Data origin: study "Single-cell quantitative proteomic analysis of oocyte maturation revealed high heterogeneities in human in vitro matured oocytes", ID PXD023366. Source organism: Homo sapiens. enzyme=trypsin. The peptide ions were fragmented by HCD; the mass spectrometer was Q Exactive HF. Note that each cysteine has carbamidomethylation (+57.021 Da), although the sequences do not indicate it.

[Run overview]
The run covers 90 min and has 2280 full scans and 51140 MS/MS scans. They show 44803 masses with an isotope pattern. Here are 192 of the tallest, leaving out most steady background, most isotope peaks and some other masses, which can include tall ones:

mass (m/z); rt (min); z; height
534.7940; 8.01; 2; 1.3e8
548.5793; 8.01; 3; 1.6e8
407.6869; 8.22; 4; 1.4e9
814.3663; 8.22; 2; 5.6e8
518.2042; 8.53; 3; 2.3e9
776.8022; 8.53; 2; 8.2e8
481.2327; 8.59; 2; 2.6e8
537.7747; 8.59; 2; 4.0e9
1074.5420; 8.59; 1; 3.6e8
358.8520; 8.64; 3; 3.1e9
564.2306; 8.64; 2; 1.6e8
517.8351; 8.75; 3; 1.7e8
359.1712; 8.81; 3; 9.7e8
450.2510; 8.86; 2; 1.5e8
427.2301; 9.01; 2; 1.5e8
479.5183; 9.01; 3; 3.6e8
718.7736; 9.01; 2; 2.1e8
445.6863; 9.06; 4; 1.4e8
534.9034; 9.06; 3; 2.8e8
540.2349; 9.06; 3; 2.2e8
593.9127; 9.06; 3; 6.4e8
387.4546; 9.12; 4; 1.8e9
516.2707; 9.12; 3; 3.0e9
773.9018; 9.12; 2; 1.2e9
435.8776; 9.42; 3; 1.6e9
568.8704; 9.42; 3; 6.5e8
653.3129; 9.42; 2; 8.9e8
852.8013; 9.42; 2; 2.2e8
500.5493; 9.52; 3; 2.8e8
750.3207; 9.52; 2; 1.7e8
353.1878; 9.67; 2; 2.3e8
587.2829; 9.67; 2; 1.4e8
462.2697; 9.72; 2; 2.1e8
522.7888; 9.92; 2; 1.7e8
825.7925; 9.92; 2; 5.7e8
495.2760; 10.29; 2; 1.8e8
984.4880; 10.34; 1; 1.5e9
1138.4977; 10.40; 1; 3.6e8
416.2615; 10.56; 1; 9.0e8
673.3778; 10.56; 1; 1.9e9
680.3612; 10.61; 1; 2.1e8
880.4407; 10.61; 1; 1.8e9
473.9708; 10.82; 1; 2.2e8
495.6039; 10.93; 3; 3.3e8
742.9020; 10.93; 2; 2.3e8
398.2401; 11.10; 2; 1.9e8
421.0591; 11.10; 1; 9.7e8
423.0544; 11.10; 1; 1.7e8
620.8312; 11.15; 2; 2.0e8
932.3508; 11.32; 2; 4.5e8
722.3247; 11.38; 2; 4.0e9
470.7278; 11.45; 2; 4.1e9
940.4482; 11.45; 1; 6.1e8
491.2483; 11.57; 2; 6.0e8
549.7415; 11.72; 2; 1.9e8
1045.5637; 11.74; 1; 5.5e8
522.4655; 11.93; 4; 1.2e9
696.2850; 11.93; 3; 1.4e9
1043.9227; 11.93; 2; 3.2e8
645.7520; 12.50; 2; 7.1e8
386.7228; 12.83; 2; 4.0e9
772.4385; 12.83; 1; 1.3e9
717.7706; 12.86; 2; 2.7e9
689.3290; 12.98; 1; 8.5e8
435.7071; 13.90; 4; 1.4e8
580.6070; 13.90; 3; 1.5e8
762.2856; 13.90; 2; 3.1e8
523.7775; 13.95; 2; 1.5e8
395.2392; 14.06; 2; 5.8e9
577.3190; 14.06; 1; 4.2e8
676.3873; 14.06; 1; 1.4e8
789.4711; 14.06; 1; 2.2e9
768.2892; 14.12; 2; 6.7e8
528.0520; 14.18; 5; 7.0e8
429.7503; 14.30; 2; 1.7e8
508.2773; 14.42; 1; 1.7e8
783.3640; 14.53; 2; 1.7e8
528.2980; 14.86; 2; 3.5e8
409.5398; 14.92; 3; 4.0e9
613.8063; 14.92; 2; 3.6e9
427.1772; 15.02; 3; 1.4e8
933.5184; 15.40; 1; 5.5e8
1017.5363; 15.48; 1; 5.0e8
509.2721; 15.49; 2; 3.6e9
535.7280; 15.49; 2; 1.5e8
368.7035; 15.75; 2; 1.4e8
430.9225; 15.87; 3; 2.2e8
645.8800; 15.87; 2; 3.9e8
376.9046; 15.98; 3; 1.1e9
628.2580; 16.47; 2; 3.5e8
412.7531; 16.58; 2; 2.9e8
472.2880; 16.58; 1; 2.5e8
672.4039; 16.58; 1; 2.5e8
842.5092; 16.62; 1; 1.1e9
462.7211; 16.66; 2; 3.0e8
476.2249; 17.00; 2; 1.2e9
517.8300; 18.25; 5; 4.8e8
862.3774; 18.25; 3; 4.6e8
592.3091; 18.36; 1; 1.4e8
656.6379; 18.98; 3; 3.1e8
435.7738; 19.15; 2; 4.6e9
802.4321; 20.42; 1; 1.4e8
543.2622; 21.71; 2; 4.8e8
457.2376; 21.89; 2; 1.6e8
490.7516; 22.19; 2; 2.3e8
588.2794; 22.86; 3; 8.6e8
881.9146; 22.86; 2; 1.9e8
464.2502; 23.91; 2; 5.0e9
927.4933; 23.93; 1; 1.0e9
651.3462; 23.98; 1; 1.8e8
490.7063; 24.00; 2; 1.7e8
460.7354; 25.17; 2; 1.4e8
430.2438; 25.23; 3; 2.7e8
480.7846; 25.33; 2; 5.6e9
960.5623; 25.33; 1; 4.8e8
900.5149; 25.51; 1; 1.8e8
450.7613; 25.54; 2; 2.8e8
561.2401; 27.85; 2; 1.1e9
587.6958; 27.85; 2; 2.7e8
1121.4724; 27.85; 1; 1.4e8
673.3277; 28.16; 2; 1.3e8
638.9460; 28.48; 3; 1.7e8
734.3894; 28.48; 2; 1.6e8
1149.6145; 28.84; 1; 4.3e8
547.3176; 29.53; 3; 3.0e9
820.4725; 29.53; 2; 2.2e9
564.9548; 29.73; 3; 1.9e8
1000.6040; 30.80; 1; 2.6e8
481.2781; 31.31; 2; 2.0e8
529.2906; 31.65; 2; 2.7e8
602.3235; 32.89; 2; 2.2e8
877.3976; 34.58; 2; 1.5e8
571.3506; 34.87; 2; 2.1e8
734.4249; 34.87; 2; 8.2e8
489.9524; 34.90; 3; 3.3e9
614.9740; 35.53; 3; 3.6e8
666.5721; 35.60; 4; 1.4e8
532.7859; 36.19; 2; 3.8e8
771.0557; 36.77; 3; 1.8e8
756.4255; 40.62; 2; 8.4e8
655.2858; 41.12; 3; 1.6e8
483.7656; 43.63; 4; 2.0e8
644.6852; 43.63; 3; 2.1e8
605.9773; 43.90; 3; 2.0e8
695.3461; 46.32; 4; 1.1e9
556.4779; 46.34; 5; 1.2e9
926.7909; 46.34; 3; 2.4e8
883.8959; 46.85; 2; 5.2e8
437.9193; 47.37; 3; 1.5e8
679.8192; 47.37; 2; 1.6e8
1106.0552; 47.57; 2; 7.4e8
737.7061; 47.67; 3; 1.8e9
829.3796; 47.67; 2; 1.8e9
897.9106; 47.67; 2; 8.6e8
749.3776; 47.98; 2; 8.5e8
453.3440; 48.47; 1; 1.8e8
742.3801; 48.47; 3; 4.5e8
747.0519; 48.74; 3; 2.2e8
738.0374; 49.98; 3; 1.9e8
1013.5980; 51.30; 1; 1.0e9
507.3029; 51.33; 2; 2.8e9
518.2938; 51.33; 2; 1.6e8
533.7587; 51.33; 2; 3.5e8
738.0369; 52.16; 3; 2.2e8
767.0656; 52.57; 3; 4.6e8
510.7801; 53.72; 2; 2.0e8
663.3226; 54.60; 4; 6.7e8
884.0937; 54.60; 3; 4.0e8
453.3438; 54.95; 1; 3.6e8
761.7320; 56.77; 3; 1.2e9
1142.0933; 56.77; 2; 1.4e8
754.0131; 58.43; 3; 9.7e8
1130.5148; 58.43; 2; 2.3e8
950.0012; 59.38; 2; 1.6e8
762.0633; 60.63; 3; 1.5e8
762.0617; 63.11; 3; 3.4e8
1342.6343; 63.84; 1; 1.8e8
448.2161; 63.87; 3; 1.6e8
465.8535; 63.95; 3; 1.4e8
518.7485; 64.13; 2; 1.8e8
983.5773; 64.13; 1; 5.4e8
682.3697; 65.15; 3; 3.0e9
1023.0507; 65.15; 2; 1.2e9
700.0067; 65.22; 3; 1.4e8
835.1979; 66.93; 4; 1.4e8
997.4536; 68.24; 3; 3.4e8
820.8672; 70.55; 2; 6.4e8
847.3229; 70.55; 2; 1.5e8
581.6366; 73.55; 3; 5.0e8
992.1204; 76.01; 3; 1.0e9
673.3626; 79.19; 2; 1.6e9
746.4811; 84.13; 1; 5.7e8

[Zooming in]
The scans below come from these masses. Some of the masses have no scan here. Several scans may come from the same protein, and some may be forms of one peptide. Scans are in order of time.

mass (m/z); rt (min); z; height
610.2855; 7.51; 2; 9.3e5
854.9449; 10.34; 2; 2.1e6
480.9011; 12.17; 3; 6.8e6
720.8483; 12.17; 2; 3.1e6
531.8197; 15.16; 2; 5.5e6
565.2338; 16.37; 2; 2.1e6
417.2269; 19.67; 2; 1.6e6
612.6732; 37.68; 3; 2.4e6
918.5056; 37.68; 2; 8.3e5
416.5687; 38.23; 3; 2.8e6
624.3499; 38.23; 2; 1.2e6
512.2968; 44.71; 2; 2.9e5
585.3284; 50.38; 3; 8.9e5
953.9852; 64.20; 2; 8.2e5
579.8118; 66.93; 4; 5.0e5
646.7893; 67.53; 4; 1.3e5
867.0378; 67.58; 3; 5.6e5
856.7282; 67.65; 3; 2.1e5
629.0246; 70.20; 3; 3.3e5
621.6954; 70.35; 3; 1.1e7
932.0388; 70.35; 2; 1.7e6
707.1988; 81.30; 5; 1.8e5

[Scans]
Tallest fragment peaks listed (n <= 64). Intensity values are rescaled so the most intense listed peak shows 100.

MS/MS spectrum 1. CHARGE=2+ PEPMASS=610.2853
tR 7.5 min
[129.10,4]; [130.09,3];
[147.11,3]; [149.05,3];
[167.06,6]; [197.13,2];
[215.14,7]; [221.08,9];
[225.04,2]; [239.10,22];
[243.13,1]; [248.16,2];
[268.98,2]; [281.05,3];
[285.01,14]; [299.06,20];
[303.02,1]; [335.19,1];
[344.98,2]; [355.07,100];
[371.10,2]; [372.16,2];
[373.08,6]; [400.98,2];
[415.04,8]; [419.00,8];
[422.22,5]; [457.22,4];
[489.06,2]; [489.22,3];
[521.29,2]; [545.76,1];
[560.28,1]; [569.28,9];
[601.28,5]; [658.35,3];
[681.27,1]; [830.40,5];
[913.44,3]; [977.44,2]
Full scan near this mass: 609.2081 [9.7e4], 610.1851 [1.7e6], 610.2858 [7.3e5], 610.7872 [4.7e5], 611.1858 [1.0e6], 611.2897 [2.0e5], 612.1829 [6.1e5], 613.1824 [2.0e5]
Interpretation: ELM(ox)GDHVSSTK
Assignment confidence: 99%
Lower-ranked matches: nothing close
Ion assignments:
129.10 y1-H2O+
130.09 y1-NH3+
147.11 y1+
215.14 a2+
243.13 b2+
248.16 y2+
335.19 y3+
372.16 b3-H2O+
422.22 y4+
457.22 y9-CH4SO++
489.22 y9++
521.29 y5+
545.76 y10++
601.28 precursor-H2O++
658.35 y6+
681.27 b6-H2O+
830.40 y8+
913.44 y9-CH4SO+
977.44 y9+

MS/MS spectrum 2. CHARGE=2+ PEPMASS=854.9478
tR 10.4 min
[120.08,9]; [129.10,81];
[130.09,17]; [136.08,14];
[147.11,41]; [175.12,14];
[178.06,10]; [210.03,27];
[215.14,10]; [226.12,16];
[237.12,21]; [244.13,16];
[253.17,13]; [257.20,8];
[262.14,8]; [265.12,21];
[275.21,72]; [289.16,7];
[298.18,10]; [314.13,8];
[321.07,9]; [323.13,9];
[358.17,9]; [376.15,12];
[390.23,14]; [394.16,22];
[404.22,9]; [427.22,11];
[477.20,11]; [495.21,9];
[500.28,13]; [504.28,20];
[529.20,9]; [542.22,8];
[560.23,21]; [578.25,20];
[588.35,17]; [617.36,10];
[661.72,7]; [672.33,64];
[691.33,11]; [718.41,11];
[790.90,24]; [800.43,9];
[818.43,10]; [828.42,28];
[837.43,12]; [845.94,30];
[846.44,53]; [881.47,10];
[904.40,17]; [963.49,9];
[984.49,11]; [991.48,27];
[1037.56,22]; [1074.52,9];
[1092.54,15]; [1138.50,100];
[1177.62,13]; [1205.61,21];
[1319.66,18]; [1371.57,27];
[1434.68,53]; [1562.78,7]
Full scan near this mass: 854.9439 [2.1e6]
Interpretation: LRTEGDGVYTLNDKK
Assignment confidence: 99%
Lower-ranked matches: nothing close
Ion assignments:
129.10 y1-H2O+
130.09 y1-NH3+
136.08 immonium Y
147.11 y1+
215.14 internal-TL
237.12 internal-YT-CO
244.13 internal-DK
253.17 b2-NH3+
257.20 y2-H2O+
265.12 internal-YT
275.21 y2+
358.17 internal-NDK
390.23 y3+
500.28 b4+
504.28 y4+
617.36 y5+
672.33 b6+
718.41 y6+
800.43 a8+
828.42 b8+
845.94 precursor-H2O++
846.44 precursor-NH3++
881.47 y7+
963.49 a9+
991.48 b9+
1037.56 y9+
1074.52 b10-H2O+
1092.54 b10+
1177.62 a11+
1205.61 b11+
1319.66 b12+
1434.68 b13+
1562.78 b14+

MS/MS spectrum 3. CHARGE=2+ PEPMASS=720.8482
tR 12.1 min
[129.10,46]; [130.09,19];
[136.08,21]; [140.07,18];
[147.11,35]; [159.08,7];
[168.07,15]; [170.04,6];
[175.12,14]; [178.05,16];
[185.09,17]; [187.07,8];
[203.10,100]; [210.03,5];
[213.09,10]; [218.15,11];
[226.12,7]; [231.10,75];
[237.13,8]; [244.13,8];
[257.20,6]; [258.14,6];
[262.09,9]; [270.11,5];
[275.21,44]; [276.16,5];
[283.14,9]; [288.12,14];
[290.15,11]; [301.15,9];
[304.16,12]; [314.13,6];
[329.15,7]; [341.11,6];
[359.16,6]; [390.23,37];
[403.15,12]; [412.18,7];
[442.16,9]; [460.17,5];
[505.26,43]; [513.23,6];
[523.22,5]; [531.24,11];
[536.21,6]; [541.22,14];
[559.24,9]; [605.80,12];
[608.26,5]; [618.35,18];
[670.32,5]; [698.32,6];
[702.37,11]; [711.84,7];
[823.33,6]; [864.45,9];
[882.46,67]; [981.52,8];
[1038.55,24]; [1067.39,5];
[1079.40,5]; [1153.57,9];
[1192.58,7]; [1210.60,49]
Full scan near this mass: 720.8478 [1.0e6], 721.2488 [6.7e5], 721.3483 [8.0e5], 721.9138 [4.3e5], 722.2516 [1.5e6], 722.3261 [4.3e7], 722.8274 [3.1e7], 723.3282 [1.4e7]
Against scan 2, the neutral mass is about 268.20 Da lighter. The peaks in common include that scan's y1+, y2+ and y3+.
Interpretation: TEGDGVYTLN(deam)DKK
Assignment confidence: 99%
Lower-ranked matches: nothing close
Ion assignments:
129.10 y1-H2O+
130.09 y1-NH3+
136.08 immonium Y
147.11 y1+
159.08 internal-EG-CO
187.07 internal-EG
203.10 a2+
213.09 b2-H2O+
231.10 b2+
244.13 internal-DK
257.20 y2-H2O+
270.11 b3-H2O+
275.21 y2+
288.12 b3+
329.15 internal-GDGV
359.16 internal-N(deam)DK
390.23 y3+
403.15 b4+
442.16 b5-H2O+
460.17 b5+
505.26 y4+
531.24 a6+
541.22 b6-H2O+
559.24 b6+
605.80 y11++
618.35 y5+
670.32 y12++
702.37 y6-NH3+
711.84 precursor-H2O++
864.45 y7-H2O+
882.46 y7+
981.52 y8+
1038.55 y9+
1153.57 y10+
1192.58 y11-H2O+
1210.60 y11+

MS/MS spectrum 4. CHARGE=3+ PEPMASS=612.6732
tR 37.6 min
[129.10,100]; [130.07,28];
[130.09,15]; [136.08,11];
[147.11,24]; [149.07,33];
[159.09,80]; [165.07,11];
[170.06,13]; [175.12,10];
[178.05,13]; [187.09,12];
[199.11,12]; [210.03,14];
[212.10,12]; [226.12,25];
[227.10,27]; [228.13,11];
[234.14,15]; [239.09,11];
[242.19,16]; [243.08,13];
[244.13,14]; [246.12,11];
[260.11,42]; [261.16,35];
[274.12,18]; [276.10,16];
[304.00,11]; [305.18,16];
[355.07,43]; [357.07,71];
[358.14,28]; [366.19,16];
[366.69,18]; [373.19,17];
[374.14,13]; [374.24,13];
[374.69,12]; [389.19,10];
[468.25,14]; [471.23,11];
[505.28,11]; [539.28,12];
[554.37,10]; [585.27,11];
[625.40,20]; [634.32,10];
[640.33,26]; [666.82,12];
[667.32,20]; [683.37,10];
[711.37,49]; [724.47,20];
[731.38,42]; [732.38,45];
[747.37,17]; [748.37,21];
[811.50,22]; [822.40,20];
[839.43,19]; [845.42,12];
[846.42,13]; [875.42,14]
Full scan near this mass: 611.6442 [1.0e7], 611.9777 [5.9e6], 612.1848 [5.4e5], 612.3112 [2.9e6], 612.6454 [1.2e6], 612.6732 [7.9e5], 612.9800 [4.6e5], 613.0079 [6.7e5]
Interpretation: KIAQLAVSWQATAYASK
Assignment confidence: 99%
Lower-ranked matches: nothing close
Ion assignments:
129.10 y1-H2O+
130.09 y1-NH3+
136.08 immonium Y
147.11 y1+
159.09 immonium W
226.12 internal-ATA-H2O
234.14 y2+
242.19 b2+
244.13 internal-ATA
305.18 y3+
468.25 y4+
539.28 y5+
554.37 b5+
625.40 b6+
640.33 y6+
711.37 y7+
724.47 b7+
811.50 b8+
822.40 y8-NH3+
839.43 y8+
Likely interfering peptide: MQLKPM(ox)EINPEMLNK [z=3] - b2+ 260.11, y2+ 261.16, b3+ 373.19, y3+ 374.24, y4+ 505.28, y5+ 634.32, y6+ 731.38, y7+ 845.42

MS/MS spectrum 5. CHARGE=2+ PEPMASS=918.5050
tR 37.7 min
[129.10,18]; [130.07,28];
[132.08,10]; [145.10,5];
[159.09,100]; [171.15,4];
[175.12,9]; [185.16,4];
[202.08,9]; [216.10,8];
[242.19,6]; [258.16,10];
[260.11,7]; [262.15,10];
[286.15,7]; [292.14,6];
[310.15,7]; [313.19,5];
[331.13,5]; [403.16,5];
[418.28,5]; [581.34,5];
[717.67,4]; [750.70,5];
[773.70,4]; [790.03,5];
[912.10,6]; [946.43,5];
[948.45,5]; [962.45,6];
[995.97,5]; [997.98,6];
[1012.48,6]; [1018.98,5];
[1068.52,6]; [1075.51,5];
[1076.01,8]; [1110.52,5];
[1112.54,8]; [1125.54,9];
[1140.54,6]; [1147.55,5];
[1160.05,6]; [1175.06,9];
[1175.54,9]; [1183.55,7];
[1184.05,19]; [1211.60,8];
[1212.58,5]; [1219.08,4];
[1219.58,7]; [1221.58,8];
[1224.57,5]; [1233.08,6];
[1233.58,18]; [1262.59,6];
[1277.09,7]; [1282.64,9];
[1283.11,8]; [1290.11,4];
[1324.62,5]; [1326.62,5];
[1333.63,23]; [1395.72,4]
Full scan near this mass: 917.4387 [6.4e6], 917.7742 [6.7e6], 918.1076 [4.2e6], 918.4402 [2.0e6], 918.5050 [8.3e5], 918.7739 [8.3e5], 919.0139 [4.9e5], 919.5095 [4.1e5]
Interpretation: KIAQLAVSWQATAYASK
Assignment confidence: 90%
Lower-ranked matches: nothing close
Ion assignments:
129.10 y1-H2O+
159.09 immonium W
242.19 b2+
313.19 internal-IAQ
1112.54 y10+
1211.60 y11+
1282.64 y12+
1395.72 y13+

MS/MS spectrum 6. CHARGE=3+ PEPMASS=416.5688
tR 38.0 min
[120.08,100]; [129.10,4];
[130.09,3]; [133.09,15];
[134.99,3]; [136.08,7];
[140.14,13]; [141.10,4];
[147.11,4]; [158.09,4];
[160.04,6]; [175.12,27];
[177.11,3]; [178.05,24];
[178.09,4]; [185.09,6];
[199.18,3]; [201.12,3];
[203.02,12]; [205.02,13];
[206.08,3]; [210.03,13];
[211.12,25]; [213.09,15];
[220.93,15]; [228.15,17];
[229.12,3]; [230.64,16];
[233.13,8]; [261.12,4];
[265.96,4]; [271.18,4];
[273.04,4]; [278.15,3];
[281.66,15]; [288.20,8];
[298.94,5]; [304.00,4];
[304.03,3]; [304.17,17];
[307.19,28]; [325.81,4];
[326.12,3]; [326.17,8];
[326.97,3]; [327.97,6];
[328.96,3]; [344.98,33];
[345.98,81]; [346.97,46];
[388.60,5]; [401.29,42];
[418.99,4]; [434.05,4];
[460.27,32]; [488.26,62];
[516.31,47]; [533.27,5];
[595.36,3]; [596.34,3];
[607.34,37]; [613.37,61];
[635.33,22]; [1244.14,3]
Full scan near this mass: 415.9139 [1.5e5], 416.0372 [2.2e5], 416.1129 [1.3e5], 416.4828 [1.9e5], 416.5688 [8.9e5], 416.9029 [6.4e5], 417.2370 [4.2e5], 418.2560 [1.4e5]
Interpretation: ARPYFPDLLR
Assignment confidence: 99%
Lower-ranked matches: nothing close
Ion assignments:
120.08 immonium F
136.08 immonium Y
158.09 y1-NH3+
175.12 y1+
185.09 internal-PD-CO
201.12 internal-DL-CO
211.12 b2-NH3+
213.09 internal-PD
228.15 b2+
229.12 internal-DL
233.13 internal-PY-CO
261.12 internal-PY
271.18 y2-NH3+
288.20 y2+
307.19 y5++
326.17 internal-PDL
401.29 y3+
460.27 a4+
488.26 b4+
516.31 y4+
595.36 y5-H2O+
596.34 y5-NH3+
607.34 a5+
613.37 y5+
635.33 b5+

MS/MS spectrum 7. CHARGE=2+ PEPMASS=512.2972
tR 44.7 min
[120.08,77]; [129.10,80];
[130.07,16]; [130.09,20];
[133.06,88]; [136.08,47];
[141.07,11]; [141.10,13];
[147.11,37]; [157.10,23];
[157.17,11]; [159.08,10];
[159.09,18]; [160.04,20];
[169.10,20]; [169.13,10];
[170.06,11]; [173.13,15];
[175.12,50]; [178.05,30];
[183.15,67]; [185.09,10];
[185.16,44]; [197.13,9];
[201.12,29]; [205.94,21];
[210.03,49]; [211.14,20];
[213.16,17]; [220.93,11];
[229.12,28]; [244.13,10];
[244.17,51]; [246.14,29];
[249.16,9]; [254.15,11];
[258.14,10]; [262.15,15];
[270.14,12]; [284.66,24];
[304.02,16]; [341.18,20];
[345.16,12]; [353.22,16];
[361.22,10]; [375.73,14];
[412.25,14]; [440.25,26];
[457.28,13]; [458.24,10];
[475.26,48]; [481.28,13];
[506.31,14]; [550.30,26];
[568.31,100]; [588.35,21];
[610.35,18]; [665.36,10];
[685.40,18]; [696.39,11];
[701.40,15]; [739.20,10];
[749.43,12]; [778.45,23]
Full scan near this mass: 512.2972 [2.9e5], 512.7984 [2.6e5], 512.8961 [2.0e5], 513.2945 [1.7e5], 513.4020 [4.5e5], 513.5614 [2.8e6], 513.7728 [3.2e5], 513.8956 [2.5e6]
Interpretation: SPVGVQPILN
Assignment confidence: 99%
Lower-ranked matches: nothing close
Ion assignments:
133.06 y1+
157.10 a2+
185.09 b2+
229.12 y2-NH3+
246.14 y2+
254.15 internal-PVG
341.18 b4+
353.22 internal-PVGV
412.25 a5+
440.25 b5+
481.28 internal-PVGVQ
550.30 b6-H2O+
568.31 b6+
665.36 b7+
778.45 b8+

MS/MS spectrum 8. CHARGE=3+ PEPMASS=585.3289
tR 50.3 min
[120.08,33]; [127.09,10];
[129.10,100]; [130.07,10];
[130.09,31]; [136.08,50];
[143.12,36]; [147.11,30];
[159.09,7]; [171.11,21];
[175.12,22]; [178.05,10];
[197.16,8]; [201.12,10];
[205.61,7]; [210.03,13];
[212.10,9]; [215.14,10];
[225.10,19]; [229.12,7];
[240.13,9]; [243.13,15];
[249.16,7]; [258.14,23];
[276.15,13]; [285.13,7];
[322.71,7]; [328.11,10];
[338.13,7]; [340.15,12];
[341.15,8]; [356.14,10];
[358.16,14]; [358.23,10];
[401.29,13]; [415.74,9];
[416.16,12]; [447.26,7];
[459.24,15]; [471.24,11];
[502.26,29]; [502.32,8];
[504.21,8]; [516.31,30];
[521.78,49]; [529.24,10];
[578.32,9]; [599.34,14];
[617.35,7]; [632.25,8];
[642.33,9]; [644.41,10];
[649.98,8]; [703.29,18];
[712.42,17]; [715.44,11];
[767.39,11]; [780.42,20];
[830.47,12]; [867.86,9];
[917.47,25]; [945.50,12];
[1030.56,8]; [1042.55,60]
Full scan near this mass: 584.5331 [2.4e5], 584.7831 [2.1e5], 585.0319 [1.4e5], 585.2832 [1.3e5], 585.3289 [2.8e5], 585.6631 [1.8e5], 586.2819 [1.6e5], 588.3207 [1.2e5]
Interpretation: KLELDIPDDAKDLIR
Assignment confidence: 98%
Lower-ranked matches: nothing close
Ion assignments:
175.12 y1+
322.71 y5++
328.11 internal-PDD
340.15 internal-ELD-H2O
358.16 internal-ELD
358.23 y6++
401.29 y3+
415.74 y7++
471.24 internal-LELD
516.31 y4+
521.78 y9++
578.32 y10++
599.34 b5+
644.41 y5+
712.42 b6+
715.44 y6+
830.47 y7+
945.50 y8+
1042.55 y9+

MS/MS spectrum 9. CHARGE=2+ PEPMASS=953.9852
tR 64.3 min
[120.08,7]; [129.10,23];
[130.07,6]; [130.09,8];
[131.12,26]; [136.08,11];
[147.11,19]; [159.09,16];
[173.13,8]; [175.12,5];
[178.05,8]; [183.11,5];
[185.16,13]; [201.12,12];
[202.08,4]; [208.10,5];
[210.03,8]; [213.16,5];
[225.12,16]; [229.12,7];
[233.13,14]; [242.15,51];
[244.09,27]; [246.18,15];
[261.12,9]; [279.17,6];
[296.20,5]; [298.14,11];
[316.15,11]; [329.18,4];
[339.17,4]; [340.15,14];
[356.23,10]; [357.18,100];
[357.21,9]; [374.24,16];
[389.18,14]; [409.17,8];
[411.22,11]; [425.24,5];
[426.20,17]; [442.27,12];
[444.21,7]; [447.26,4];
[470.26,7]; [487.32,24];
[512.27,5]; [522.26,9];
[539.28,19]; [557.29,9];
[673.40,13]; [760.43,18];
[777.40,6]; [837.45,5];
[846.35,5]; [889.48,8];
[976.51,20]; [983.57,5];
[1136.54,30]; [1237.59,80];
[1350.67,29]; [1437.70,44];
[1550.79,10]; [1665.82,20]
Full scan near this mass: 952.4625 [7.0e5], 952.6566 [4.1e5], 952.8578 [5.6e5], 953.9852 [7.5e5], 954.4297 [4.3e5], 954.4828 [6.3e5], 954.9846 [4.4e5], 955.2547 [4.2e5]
Interpretation: LQDLSITCSESWLQVK
Assignment confidence: 99%
Lower-ranked matches: nothing close
Ion assignments:
129.10 y1-H2O+
130.09 y1-NH3+
147.11 y1+
159.09 immonium W
173.13 internal-LS-CO
183.11 internal-LS-H2O
201.12 internal-LS
225.12 b2-NH3+
229.12 internal-DL
242.15 b2+
244.09 internal-QD
246.18 y2+
298.14 internal-DLS-H2O
316.15 internal-DLS
329.18 a3+
339.17 b3-H2O+
340.15 b3-NH3+
356.23 y3-H2O+
357.18 b3+
357.21 y3-NH3+
374.24 y3+
442.27 a4+
444.21 internal-QDLS
470.26 b4+
487.32 y4+
539.28 b5-H2O+
557.29 b5+
673.40 y5+
760.43 y6+
889.48 y7+
976.51 y8+
1136.54 y9+
1237.59 y10+
1350.67 y11+
1437.70 y12+
1550.79 y13+
1665.82 y14+

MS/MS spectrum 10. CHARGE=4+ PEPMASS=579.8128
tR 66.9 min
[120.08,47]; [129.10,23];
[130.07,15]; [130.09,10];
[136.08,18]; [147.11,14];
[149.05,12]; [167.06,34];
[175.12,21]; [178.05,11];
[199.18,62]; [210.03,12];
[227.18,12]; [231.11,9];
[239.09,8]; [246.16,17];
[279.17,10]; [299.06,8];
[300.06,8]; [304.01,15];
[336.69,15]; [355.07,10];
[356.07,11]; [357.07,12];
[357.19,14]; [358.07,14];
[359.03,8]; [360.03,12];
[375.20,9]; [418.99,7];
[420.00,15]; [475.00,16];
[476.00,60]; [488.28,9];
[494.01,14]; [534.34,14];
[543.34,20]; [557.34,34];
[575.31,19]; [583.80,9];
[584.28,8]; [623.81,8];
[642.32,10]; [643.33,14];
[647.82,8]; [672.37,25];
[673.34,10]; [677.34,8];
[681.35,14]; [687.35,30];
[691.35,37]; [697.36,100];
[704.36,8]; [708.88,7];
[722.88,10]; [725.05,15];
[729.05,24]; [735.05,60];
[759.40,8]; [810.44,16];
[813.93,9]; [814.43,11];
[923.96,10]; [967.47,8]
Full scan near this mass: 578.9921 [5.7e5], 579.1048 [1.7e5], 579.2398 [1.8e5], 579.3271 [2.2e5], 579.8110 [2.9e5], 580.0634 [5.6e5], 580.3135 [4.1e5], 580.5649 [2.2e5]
Interpretation: LLSRPQDVLEGVVLSPSLEAR + a calcium ion in place of two protons (+37.947 Da) (site open)
Assignment confidence: 90%
Lower-ranked matches: nothing close
Ion assignments:
175.12 y1+
199.18 a2+
227.18 b2+
246.16 y2+
336.69 y6++
357.19 y3-H2O+
375.20 y3+
488.28 y4+
575.31 y5+
623.81 b11++
647.82 y12++
672.37 y6+
673.34 b12++
697.36 y19+++
704.36 y13++
722.88 b13++
735.05 y20+++
759.40 y7+
810.44 b7+
813.93 b15-H2O++
814.43 b15-NH3++
923.96 y17++

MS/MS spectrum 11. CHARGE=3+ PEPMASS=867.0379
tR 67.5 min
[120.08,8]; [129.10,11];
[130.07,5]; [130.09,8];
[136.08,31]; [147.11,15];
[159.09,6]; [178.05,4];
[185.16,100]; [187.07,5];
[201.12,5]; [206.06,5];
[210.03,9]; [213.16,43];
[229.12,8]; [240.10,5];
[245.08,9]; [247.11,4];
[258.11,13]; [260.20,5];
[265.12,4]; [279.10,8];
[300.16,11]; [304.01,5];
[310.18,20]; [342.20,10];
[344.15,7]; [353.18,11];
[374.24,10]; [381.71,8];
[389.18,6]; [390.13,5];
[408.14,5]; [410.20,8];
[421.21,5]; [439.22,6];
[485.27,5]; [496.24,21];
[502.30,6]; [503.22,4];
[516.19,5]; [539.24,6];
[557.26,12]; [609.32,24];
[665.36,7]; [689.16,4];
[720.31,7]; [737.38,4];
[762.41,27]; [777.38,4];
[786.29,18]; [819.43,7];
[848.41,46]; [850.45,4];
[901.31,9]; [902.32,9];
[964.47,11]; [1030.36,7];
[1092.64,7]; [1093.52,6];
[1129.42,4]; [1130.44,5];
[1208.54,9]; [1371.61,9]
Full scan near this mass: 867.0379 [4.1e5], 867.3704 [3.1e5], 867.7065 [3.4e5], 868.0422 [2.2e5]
Interpretation: LVEYDIDEVVYDEDSPYQNIK + an iron(III) ion in place of three protons (+52.911 Da) (site open)
Assignment confidence: 90%
Lower-ranked matches: nothing close
Ion assignments:
129.10 y1-H2O+
130.09 y1-NH3+
136.08 immonium Y
147.11 y1+
185.16 a2+
201.12 internal-VE-CO
213.16 b2+
229.12 internal-VE
245.08 internal-DE
260.20 y2+
279.10 internal-YD
342.20 b3+
374.24 y3+
381.71 y6++
389.18 internal-PYQ
390.13 internal-EYD-H2O
408.14 internal-EYD
485.27 y4-NH3+
502.30 y4+
503.22 internal-PYQN
665.36 y5+
762.41 y6+
901.31 b7+
902.32 b7+ iso1
964.47 y8+
1030.36 b8+
1093.52 y9+
1129.42 b9+
1130.44 b9+ iso1
1208.54 y10+
1371.61 y11+

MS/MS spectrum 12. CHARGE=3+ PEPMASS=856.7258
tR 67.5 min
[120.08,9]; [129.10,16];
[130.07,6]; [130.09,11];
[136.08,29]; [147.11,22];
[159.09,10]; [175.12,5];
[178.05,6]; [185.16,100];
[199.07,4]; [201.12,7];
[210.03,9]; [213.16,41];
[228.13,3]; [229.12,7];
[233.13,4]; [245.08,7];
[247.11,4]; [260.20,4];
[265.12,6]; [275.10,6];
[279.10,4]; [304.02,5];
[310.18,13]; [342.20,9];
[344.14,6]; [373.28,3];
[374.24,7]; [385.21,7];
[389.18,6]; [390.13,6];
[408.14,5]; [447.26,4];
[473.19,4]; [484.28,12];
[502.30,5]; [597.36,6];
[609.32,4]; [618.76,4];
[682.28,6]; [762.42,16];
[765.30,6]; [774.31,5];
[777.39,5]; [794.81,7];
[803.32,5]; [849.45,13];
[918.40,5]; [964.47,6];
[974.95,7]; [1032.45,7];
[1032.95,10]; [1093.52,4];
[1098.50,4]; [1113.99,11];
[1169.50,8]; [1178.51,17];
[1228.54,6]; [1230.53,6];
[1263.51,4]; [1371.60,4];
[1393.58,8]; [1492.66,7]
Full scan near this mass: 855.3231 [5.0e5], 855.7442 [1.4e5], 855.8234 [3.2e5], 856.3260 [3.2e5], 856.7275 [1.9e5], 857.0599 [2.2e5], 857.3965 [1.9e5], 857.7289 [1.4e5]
Compared with scan 11, the neutral mass is about 30.94 Da lighter. The peaks in common include that scan's y1+, y2+, y3+, y4+, y6+, y8+, y9+ and y11+. Shifted by that mass: scan 11's b9+ to 1098.50.
Interpretation: LVEYDIDEVVYDEDSPYQNIK with a sodium ion in place of a proton (+21.982 Da) (unlocalised)
Assignment confidence: 90%
Lower-ranked matches: nothing close
Ion assignments:
129.10 y1-H2O+
130.09 y1-NH3+
136.08 immonium Y
147.11 y1+
185.16 a2+
201.12 internal-VE-CO
213.16 b2+
228.13 internal-NI
229.12 internal-VE
245.08 internal-DE
260.20 y2+
279.10 internal-YD
342.20 b3+
344.14 internal-DID
374.24 y3+
389.18 internal-PYQ
390.13 internal-EYD-H2O
408.14 internal-EYD
502.30 y4+
762.42 y6+
849.45 y7+
918.40 y15++
964.47 y8+
974.95 y16++
1032.45 y17++
1032.95 y17++ iso1
1093.52 y9+
1098.50 b9+
1113.99 y18++
1169.50 y19-H2O++
1178.51 y19++
1371.60 y11+

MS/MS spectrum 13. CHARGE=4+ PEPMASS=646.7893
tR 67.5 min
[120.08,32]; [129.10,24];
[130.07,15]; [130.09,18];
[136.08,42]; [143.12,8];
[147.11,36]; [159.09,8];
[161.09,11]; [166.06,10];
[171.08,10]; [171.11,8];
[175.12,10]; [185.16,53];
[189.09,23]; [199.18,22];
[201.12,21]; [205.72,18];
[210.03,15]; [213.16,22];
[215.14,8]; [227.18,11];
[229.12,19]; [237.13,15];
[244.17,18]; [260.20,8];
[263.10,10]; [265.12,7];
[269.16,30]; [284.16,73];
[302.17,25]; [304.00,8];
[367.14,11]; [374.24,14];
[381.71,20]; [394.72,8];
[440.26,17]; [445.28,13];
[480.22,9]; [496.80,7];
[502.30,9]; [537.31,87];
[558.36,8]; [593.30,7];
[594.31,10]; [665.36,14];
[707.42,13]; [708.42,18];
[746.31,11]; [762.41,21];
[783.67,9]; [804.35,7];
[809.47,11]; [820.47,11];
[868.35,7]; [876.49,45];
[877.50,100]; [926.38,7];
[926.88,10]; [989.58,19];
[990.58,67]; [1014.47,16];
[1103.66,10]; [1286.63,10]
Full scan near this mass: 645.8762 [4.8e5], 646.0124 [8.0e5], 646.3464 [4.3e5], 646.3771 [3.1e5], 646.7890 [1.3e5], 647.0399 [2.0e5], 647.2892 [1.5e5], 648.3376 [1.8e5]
Interpretation: LVEYDIDEVVYDEDSPYQNIK with a calcium ion in place of two protons (+37.947 Da); the site is not settled
Assignment confidence: 40%
Lower-ranked matches: nothing close
Ion assignments:
129.10 y1-H2O+
130.09 y1-NH3+
136.08 immonium Y
147.11 y1+
185.16 a2+
213.16 b2+
260.20 y2+
374.24 y3+
381.71 y6++
502.30 y4+
665.36 y5+
762.41 y6+
804.35 y13++
926.38 y15++
926.88 y15++ iso1

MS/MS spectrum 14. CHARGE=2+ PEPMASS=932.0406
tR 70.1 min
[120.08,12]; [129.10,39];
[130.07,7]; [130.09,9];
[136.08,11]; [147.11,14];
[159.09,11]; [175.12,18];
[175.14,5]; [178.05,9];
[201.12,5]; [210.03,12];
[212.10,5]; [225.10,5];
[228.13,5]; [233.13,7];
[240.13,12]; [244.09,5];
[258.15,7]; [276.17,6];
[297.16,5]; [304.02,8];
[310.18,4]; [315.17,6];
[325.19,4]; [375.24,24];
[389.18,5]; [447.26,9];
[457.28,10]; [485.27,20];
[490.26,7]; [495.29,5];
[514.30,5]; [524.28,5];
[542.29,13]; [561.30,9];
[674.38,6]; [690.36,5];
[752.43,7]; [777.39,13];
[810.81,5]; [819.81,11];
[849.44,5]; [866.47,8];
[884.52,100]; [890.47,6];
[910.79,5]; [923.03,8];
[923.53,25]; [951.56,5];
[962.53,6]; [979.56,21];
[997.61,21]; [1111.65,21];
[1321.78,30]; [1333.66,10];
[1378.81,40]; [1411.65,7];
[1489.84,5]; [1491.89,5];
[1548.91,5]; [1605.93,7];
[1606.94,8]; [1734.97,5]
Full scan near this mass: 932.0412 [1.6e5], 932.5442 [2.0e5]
Interpretation: KEGGLGPLNIPLLADVTR
Assignment confidence: 99%
Lower-ranked matches: nothing close
Ion assignments:
175.12 y1+
201.12 internal-VT
228.13 internal-LN
240.13 b2-H2O+
244.09 internal-EGG
258.15 b2+
276.17 y2+
297.16 b3-H2O+
315.17 b3+
325.19 internal-PLN
375.24 y3+
457.28 a5+
485.27 b5+
490.26 y4+
514.30 a6+
524.28 b6-H2O+
542.29 b6+
561.30 y5+
674.38 y6+
752.43 b8+
849.44 b9-NH3+
866.47 b9+
884.52 y8+
923.03 precursor-H2O++
923.53 precursor-NH3++
951.56 a10+
962.53 b10-NH3+
979.56 b10+
997.61 y9+
1111.65 y10+
1321.78 y12+
1378.81 y13+
1491.89 y14+
1548.91 y15+
1605.93 y16+
1606.94 y16+ iso1
1734.97 y17+

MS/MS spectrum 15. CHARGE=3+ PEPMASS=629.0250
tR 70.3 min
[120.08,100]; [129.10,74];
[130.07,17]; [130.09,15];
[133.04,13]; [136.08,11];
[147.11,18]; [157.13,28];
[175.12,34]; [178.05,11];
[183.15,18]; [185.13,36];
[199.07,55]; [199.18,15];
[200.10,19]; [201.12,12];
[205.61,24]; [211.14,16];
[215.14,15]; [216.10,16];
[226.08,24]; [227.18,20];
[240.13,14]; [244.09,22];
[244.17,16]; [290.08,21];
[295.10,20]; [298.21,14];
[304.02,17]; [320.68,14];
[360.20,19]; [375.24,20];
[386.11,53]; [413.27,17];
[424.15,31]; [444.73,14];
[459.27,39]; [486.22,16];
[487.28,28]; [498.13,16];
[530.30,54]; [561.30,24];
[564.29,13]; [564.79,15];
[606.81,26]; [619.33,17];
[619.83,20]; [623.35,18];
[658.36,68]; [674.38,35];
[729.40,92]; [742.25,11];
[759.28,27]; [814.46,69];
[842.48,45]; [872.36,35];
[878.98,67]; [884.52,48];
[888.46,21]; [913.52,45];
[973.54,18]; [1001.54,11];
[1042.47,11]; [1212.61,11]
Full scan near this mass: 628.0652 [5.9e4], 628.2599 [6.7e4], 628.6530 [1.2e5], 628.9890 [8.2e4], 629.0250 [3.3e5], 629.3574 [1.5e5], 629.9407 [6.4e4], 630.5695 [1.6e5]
Interpretation: KEGGLGPLNIPLLADVTR with a sodium ion in place of a proton (+21.982 Da); the site is not settled
Assignment confidence: 40%
Lower-ranked matches: nothing close
Ion assignments:
175.12 y1+
375.24 y3+
444.73 b9++
561.30 y5+
623.35 precursor-NH3+++
674.38 y6+
878.98 y17++
884.52 y8+
888.46 b9+
973.54 a10+
1001.54 b10+

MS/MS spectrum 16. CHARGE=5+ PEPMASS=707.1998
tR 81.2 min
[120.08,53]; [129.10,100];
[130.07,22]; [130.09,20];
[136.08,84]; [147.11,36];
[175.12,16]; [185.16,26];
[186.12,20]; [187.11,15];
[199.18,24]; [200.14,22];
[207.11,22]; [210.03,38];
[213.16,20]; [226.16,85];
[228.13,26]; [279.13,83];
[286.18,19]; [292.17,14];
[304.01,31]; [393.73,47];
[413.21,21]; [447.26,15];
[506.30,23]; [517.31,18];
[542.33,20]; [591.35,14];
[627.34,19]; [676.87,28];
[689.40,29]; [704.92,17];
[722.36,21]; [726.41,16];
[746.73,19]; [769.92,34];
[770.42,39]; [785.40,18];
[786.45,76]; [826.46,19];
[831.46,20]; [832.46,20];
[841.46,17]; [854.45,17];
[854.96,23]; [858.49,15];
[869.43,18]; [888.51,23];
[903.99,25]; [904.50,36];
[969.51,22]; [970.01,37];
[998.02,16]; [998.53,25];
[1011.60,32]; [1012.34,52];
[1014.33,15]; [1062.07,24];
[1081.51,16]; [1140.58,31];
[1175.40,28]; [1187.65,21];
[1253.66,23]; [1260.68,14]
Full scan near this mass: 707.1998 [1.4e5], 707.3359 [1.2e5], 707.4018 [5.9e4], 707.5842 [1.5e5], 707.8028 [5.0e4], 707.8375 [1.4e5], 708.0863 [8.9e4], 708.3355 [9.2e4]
Interpretation: SFARPYFPDLLRMIVMGKNLGIPKPFGPQIK selected as M+1
Assignment confidence: 90%
Lower-ranked matches: nothing close
Ion assignments:
120.08 immonium F
129.10 y1-H2O+
130.09 y1-NH3+
136.08 immonium Y
147.11 y1+
207.11 a2+
393.73 y7++
506.30 y9++
542.33 y5+
591.35 y11++
689.40 y6+
704.92 y13++
722.36 b6+
786.45 y7+
854.45 b14++
854.96 b14++ iso1
869.43 b7+
903.99 b15++
904.50 b15++ iso1
969.51 b16++
970.01 b16++ iso1
998.02 b17++
998.53 b17++ iso1
1011.60 y9+
1062.07 b18++
1081.51 b9+
1260.68 b22++

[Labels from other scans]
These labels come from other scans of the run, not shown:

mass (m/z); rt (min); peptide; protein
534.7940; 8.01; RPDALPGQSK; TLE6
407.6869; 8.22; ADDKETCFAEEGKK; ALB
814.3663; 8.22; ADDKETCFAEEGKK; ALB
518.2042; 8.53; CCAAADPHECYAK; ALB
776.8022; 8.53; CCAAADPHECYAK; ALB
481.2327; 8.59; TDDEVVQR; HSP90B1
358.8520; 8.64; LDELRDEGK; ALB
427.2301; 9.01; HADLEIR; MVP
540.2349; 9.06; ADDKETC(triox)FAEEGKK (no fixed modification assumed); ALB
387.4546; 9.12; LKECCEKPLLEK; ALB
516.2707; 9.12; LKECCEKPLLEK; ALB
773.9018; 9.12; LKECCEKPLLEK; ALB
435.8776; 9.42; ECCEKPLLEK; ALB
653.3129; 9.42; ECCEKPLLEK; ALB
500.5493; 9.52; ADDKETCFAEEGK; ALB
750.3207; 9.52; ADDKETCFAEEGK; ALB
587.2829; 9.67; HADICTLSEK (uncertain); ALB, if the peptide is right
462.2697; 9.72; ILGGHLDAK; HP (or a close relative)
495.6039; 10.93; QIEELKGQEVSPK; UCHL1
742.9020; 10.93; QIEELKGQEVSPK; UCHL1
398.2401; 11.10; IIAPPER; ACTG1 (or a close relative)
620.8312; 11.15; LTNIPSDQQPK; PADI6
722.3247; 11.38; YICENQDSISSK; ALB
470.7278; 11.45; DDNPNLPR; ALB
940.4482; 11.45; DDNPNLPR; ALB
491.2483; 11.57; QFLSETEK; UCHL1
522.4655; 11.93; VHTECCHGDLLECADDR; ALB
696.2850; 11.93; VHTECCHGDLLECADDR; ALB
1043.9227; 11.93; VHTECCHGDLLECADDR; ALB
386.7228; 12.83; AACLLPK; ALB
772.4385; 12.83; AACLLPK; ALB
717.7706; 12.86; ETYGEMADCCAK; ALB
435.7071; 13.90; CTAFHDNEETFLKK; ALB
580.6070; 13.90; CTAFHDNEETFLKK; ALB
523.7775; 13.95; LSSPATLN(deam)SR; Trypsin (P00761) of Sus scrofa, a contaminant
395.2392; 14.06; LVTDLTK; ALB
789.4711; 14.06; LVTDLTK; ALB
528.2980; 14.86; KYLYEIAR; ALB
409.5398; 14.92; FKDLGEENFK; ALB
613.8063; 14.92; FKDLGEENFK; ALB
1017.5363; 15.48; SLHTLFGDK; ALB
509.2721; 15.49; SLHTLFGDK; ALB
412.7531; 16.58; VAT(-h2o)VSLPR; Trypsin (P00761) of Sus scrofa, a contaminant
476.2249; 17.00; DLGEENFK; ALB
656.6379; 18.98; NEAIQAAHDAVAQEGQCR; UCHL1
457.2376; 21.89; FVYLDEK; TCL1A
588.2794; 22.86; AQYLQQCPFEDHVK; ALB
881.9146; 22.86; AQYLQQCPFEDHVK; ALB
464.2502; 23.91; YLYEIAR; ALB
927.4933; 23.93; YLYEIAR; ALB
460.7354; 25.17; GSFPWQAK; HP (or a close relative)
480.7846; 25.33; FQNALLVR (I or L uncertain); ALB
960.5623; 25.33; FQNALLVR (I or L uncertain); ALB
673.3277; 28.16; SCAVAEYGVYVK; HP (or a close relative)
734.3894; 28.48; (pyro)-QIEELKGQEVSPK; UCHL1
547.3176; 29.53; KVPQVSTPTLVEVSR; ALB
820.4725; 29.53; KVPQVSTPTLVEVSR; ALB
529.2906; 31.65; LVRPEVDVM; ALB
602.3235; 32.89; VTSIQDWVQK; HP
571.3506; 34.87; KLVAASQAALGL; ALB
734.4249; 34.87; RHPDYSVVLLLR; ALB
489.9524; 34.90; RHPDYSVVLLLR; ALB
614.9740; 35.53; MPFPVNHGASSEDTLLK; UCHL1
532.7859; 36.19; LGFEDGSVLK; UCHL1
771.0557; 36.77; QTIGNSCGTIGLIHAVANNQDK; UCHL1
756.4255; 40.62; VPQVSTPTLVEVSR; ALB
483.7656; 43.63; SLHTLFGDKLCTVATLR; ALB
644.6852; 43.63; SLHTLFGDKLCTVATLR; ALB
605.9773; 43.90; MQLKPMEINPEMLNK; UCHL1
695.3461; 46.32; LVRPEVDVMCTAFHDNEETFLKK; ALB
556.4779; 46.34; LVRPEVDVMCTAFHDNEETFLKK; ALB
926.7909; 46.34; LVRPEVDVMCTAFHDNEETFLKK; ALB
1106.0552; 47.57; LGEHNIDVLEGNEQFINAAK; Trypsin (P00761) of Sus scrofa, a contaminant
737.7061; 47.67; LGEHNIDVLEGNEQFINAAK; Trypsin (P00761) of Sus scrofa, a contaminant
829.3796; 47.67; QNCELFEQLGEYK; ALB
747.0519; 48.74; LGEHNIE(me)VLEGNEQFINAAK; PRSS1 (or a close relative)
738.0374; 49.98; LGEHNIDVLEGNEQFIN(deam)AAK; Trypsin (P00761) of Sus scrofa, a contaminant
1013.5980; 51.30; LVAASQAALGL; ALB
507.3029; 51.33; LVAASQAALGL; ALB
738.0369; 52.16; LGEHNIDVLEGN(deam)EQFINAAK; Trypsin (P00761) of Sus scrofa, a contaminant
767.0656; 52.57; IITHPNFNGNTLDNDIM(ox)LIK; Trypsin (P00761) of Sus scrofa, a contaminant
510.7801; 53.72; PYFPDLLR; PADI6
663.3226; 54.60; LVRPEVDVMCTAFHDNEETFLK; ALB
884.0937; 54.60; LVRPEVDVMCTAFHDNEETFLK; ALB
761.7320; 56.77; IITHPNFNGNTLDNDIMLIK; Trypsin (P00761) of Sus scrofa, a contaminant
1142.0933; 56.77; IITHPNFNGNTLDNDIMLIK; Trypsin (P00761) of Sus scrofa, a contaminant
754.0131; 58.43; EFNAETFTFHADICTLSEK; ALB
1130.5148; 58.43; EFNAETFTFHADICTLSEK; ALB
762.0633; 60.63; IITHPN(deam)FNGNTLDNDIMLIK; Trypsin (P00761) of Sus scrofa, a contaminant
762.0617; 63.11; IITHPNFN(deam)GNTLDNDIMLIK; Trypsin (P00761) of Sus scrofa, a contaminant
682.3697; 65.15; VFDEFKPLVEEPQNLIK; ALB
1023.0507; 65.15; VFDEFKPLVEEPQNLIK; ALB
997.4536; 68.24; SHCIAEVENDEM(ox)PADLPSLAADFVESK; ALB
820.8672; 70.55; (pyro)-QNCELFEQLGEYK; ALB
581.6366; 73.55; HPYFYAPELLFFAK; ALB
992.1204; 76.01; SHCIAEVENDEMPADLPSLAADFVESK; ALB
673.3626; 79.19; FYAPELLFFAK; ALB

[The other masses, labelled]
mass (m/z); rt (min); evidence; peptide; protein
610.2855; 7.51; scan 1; ELM(ox)GDHVSSTK; ACTL8
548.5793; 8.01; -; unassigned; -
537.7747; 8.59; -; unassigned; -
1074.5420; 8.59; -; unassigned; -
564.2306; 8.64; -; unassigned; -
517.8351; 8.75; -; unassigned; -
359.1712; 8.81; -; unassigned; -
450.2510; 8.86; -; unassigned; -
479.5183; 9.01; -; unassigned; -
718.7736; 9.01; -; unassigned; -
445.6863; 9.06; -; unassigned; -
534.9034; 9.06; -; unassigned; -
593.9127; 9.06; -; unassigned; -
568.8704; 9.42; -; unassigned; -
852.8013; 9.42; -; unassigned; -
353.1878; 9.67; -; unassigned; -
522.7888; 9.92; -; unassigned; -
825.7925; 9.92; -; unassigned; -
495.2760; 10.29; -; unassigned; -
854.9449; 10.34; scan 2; LRTEGDGVYTLNDKK; HP (or a close relative)
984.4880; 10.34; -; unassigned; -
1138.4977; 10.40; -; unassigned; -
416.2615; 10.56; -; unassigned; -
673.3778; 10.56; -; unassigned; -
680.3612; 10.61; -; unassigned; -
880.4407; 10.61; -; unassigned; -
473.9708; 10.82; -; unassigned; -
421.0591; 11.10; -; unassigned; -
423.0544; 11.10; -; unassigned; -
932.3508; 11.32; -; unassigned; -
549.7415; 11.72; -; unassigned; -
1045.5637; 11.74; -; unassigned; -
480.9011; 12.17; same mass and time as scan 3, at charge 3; TEGDGVYTLN(deam)DKK; HP (or a close relative)
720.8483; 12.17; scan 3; TEGDGVYTLN(deam)DKK; HP (or a close relative)
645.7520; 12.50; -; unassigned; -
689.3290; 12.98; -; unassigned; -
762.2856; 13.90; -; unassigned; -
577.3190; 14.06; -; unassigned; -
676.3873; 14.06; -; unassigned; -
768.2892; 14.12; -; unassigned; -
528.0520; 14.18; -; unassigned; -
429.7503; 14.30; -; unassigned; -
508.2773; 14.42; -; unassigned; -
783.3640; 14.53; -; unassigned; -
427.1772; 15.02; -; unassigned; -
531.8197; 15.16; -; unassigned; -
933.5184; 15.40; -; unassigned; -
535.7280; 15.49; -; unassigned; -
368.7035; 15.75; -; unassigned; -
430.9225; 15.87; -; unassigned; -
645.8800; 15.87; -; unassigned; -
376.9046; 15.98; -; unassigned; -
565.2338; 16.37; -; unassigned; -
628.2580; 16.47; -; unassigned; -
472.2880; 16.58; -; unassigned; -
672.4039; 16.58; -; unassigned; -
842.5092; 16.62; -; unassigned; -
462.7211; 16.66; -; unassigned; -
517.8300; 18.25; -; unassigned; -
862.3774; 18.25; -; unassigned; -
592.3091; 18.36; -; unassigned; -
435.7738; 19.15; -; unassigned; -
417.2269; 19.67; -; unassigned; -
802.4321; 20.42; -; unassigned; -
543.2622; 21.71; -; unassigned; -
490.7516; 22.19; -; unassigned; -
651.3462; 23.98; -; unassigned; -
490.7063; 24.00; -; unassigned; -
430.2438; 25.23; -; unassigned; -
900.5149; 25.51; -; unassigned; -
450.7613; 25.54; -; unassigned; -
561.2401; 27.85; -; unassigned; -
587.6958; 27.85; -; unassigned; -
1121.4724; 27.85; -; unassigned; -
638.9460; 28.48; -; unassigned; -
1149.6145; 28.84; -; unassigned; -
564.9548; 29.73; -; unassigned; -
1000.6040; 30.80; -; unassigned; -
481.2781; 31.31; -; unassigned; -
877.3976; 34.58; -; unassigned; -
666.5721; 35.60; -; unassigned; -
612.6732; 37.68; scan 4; KIAQLAVSWQATAYASK; ATAD3C
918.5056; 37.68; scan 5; KIAQLAVSWQATAYASK; ATAD3C
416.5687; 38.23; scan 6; ARPYFPDLLR; PADI6
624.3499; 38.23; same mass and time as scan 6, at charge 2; ARPYFPDLLR; PADI6
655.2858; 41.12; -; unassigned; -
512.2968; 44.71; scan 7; SPVGVQPILN; HP (or a close relative)
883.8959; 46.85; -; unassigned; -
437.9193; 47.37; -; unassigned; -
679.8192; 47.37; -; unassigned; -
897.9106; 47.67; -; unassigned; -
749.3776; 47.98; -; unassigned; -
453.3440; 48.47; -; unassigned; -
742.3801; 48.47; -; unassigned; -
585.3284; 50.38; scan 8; KLELDIPDDAKDLIR; DLGAP5
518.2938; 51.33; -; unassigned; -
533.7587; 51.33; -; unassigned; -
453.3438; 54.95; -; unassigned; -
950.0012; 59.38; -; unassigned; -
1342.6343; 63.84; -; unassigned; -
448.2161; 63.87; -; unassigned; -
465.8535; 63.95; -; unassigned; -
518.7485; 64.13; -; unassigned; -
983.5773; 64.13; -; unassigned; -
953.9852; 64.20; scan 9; LQDLSITCSESWLQVK; OOSP4A
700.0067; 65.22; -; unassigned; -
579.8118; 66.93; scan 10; LLSRPQDVLEGVVLSPSLEAR + a calcium ion in place of two protons (+37.947 Da) (site open); ATAD3C (or a close relative)
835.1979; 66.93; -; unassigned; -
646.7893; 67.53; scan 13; LVEYDIDEVVYDEDSPYQNIK + a calcium ion in place of two protons (+37.947 Da) (site open) (only a guess); SMS, if the peptide is right
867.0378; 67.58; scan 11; LVEYDIDEVVYDEDSPYQNIK and an iron(III) ion in place of three protons (+52.911 Da), position not fixed by the fragments; SMS
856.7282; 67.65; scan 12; LVEYDIDEVVYDEDSPYQNIK with a sodium ion in place of a proton (+21.982 Da); the site is not settled; SMS
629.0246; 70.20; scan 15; KEGGLGPLNIPLLADVTR, carrying a sodium ion in place of a proton (+21.982 Da) at an undetermined site (only a guess); PRDX2, if the peptide is right
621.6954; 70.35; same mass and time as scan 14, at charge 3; KEGGLGPLNIPLLADVTR; PRDX2
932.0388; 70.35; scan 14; KEGGLGPLNIPLLADVTR; PRDX2
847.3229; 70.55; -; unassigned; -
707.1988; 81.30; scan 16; SFARPYFPDLLRMIVMGKNLGIPKPFGPQIK selected as M+1; PADI6
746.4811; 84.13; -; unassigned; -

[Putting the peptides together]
- Scans 2, 3 and 7: 3 peptides of Haptoglobin (HP, P00738). These scans cover residues 58-72 and 326-335 of its 406 residues. Each could also come from a close relative.
- Scans 4, 5 and 10: 2 peptides of ATPase family AAA domain-containing protein 3C (ATAD3C, Q5T2N8). These scans cover residues 132-152 and 354-370 of its 411 residues. 1 of the peptides could also come from a close relative.
- Scans 6 and 16: 2 peptides of Inactive protein-arginine deiminase type-6 (PADI6, Q6TGC4). These scans cover residues 608-638 of its 694 residues.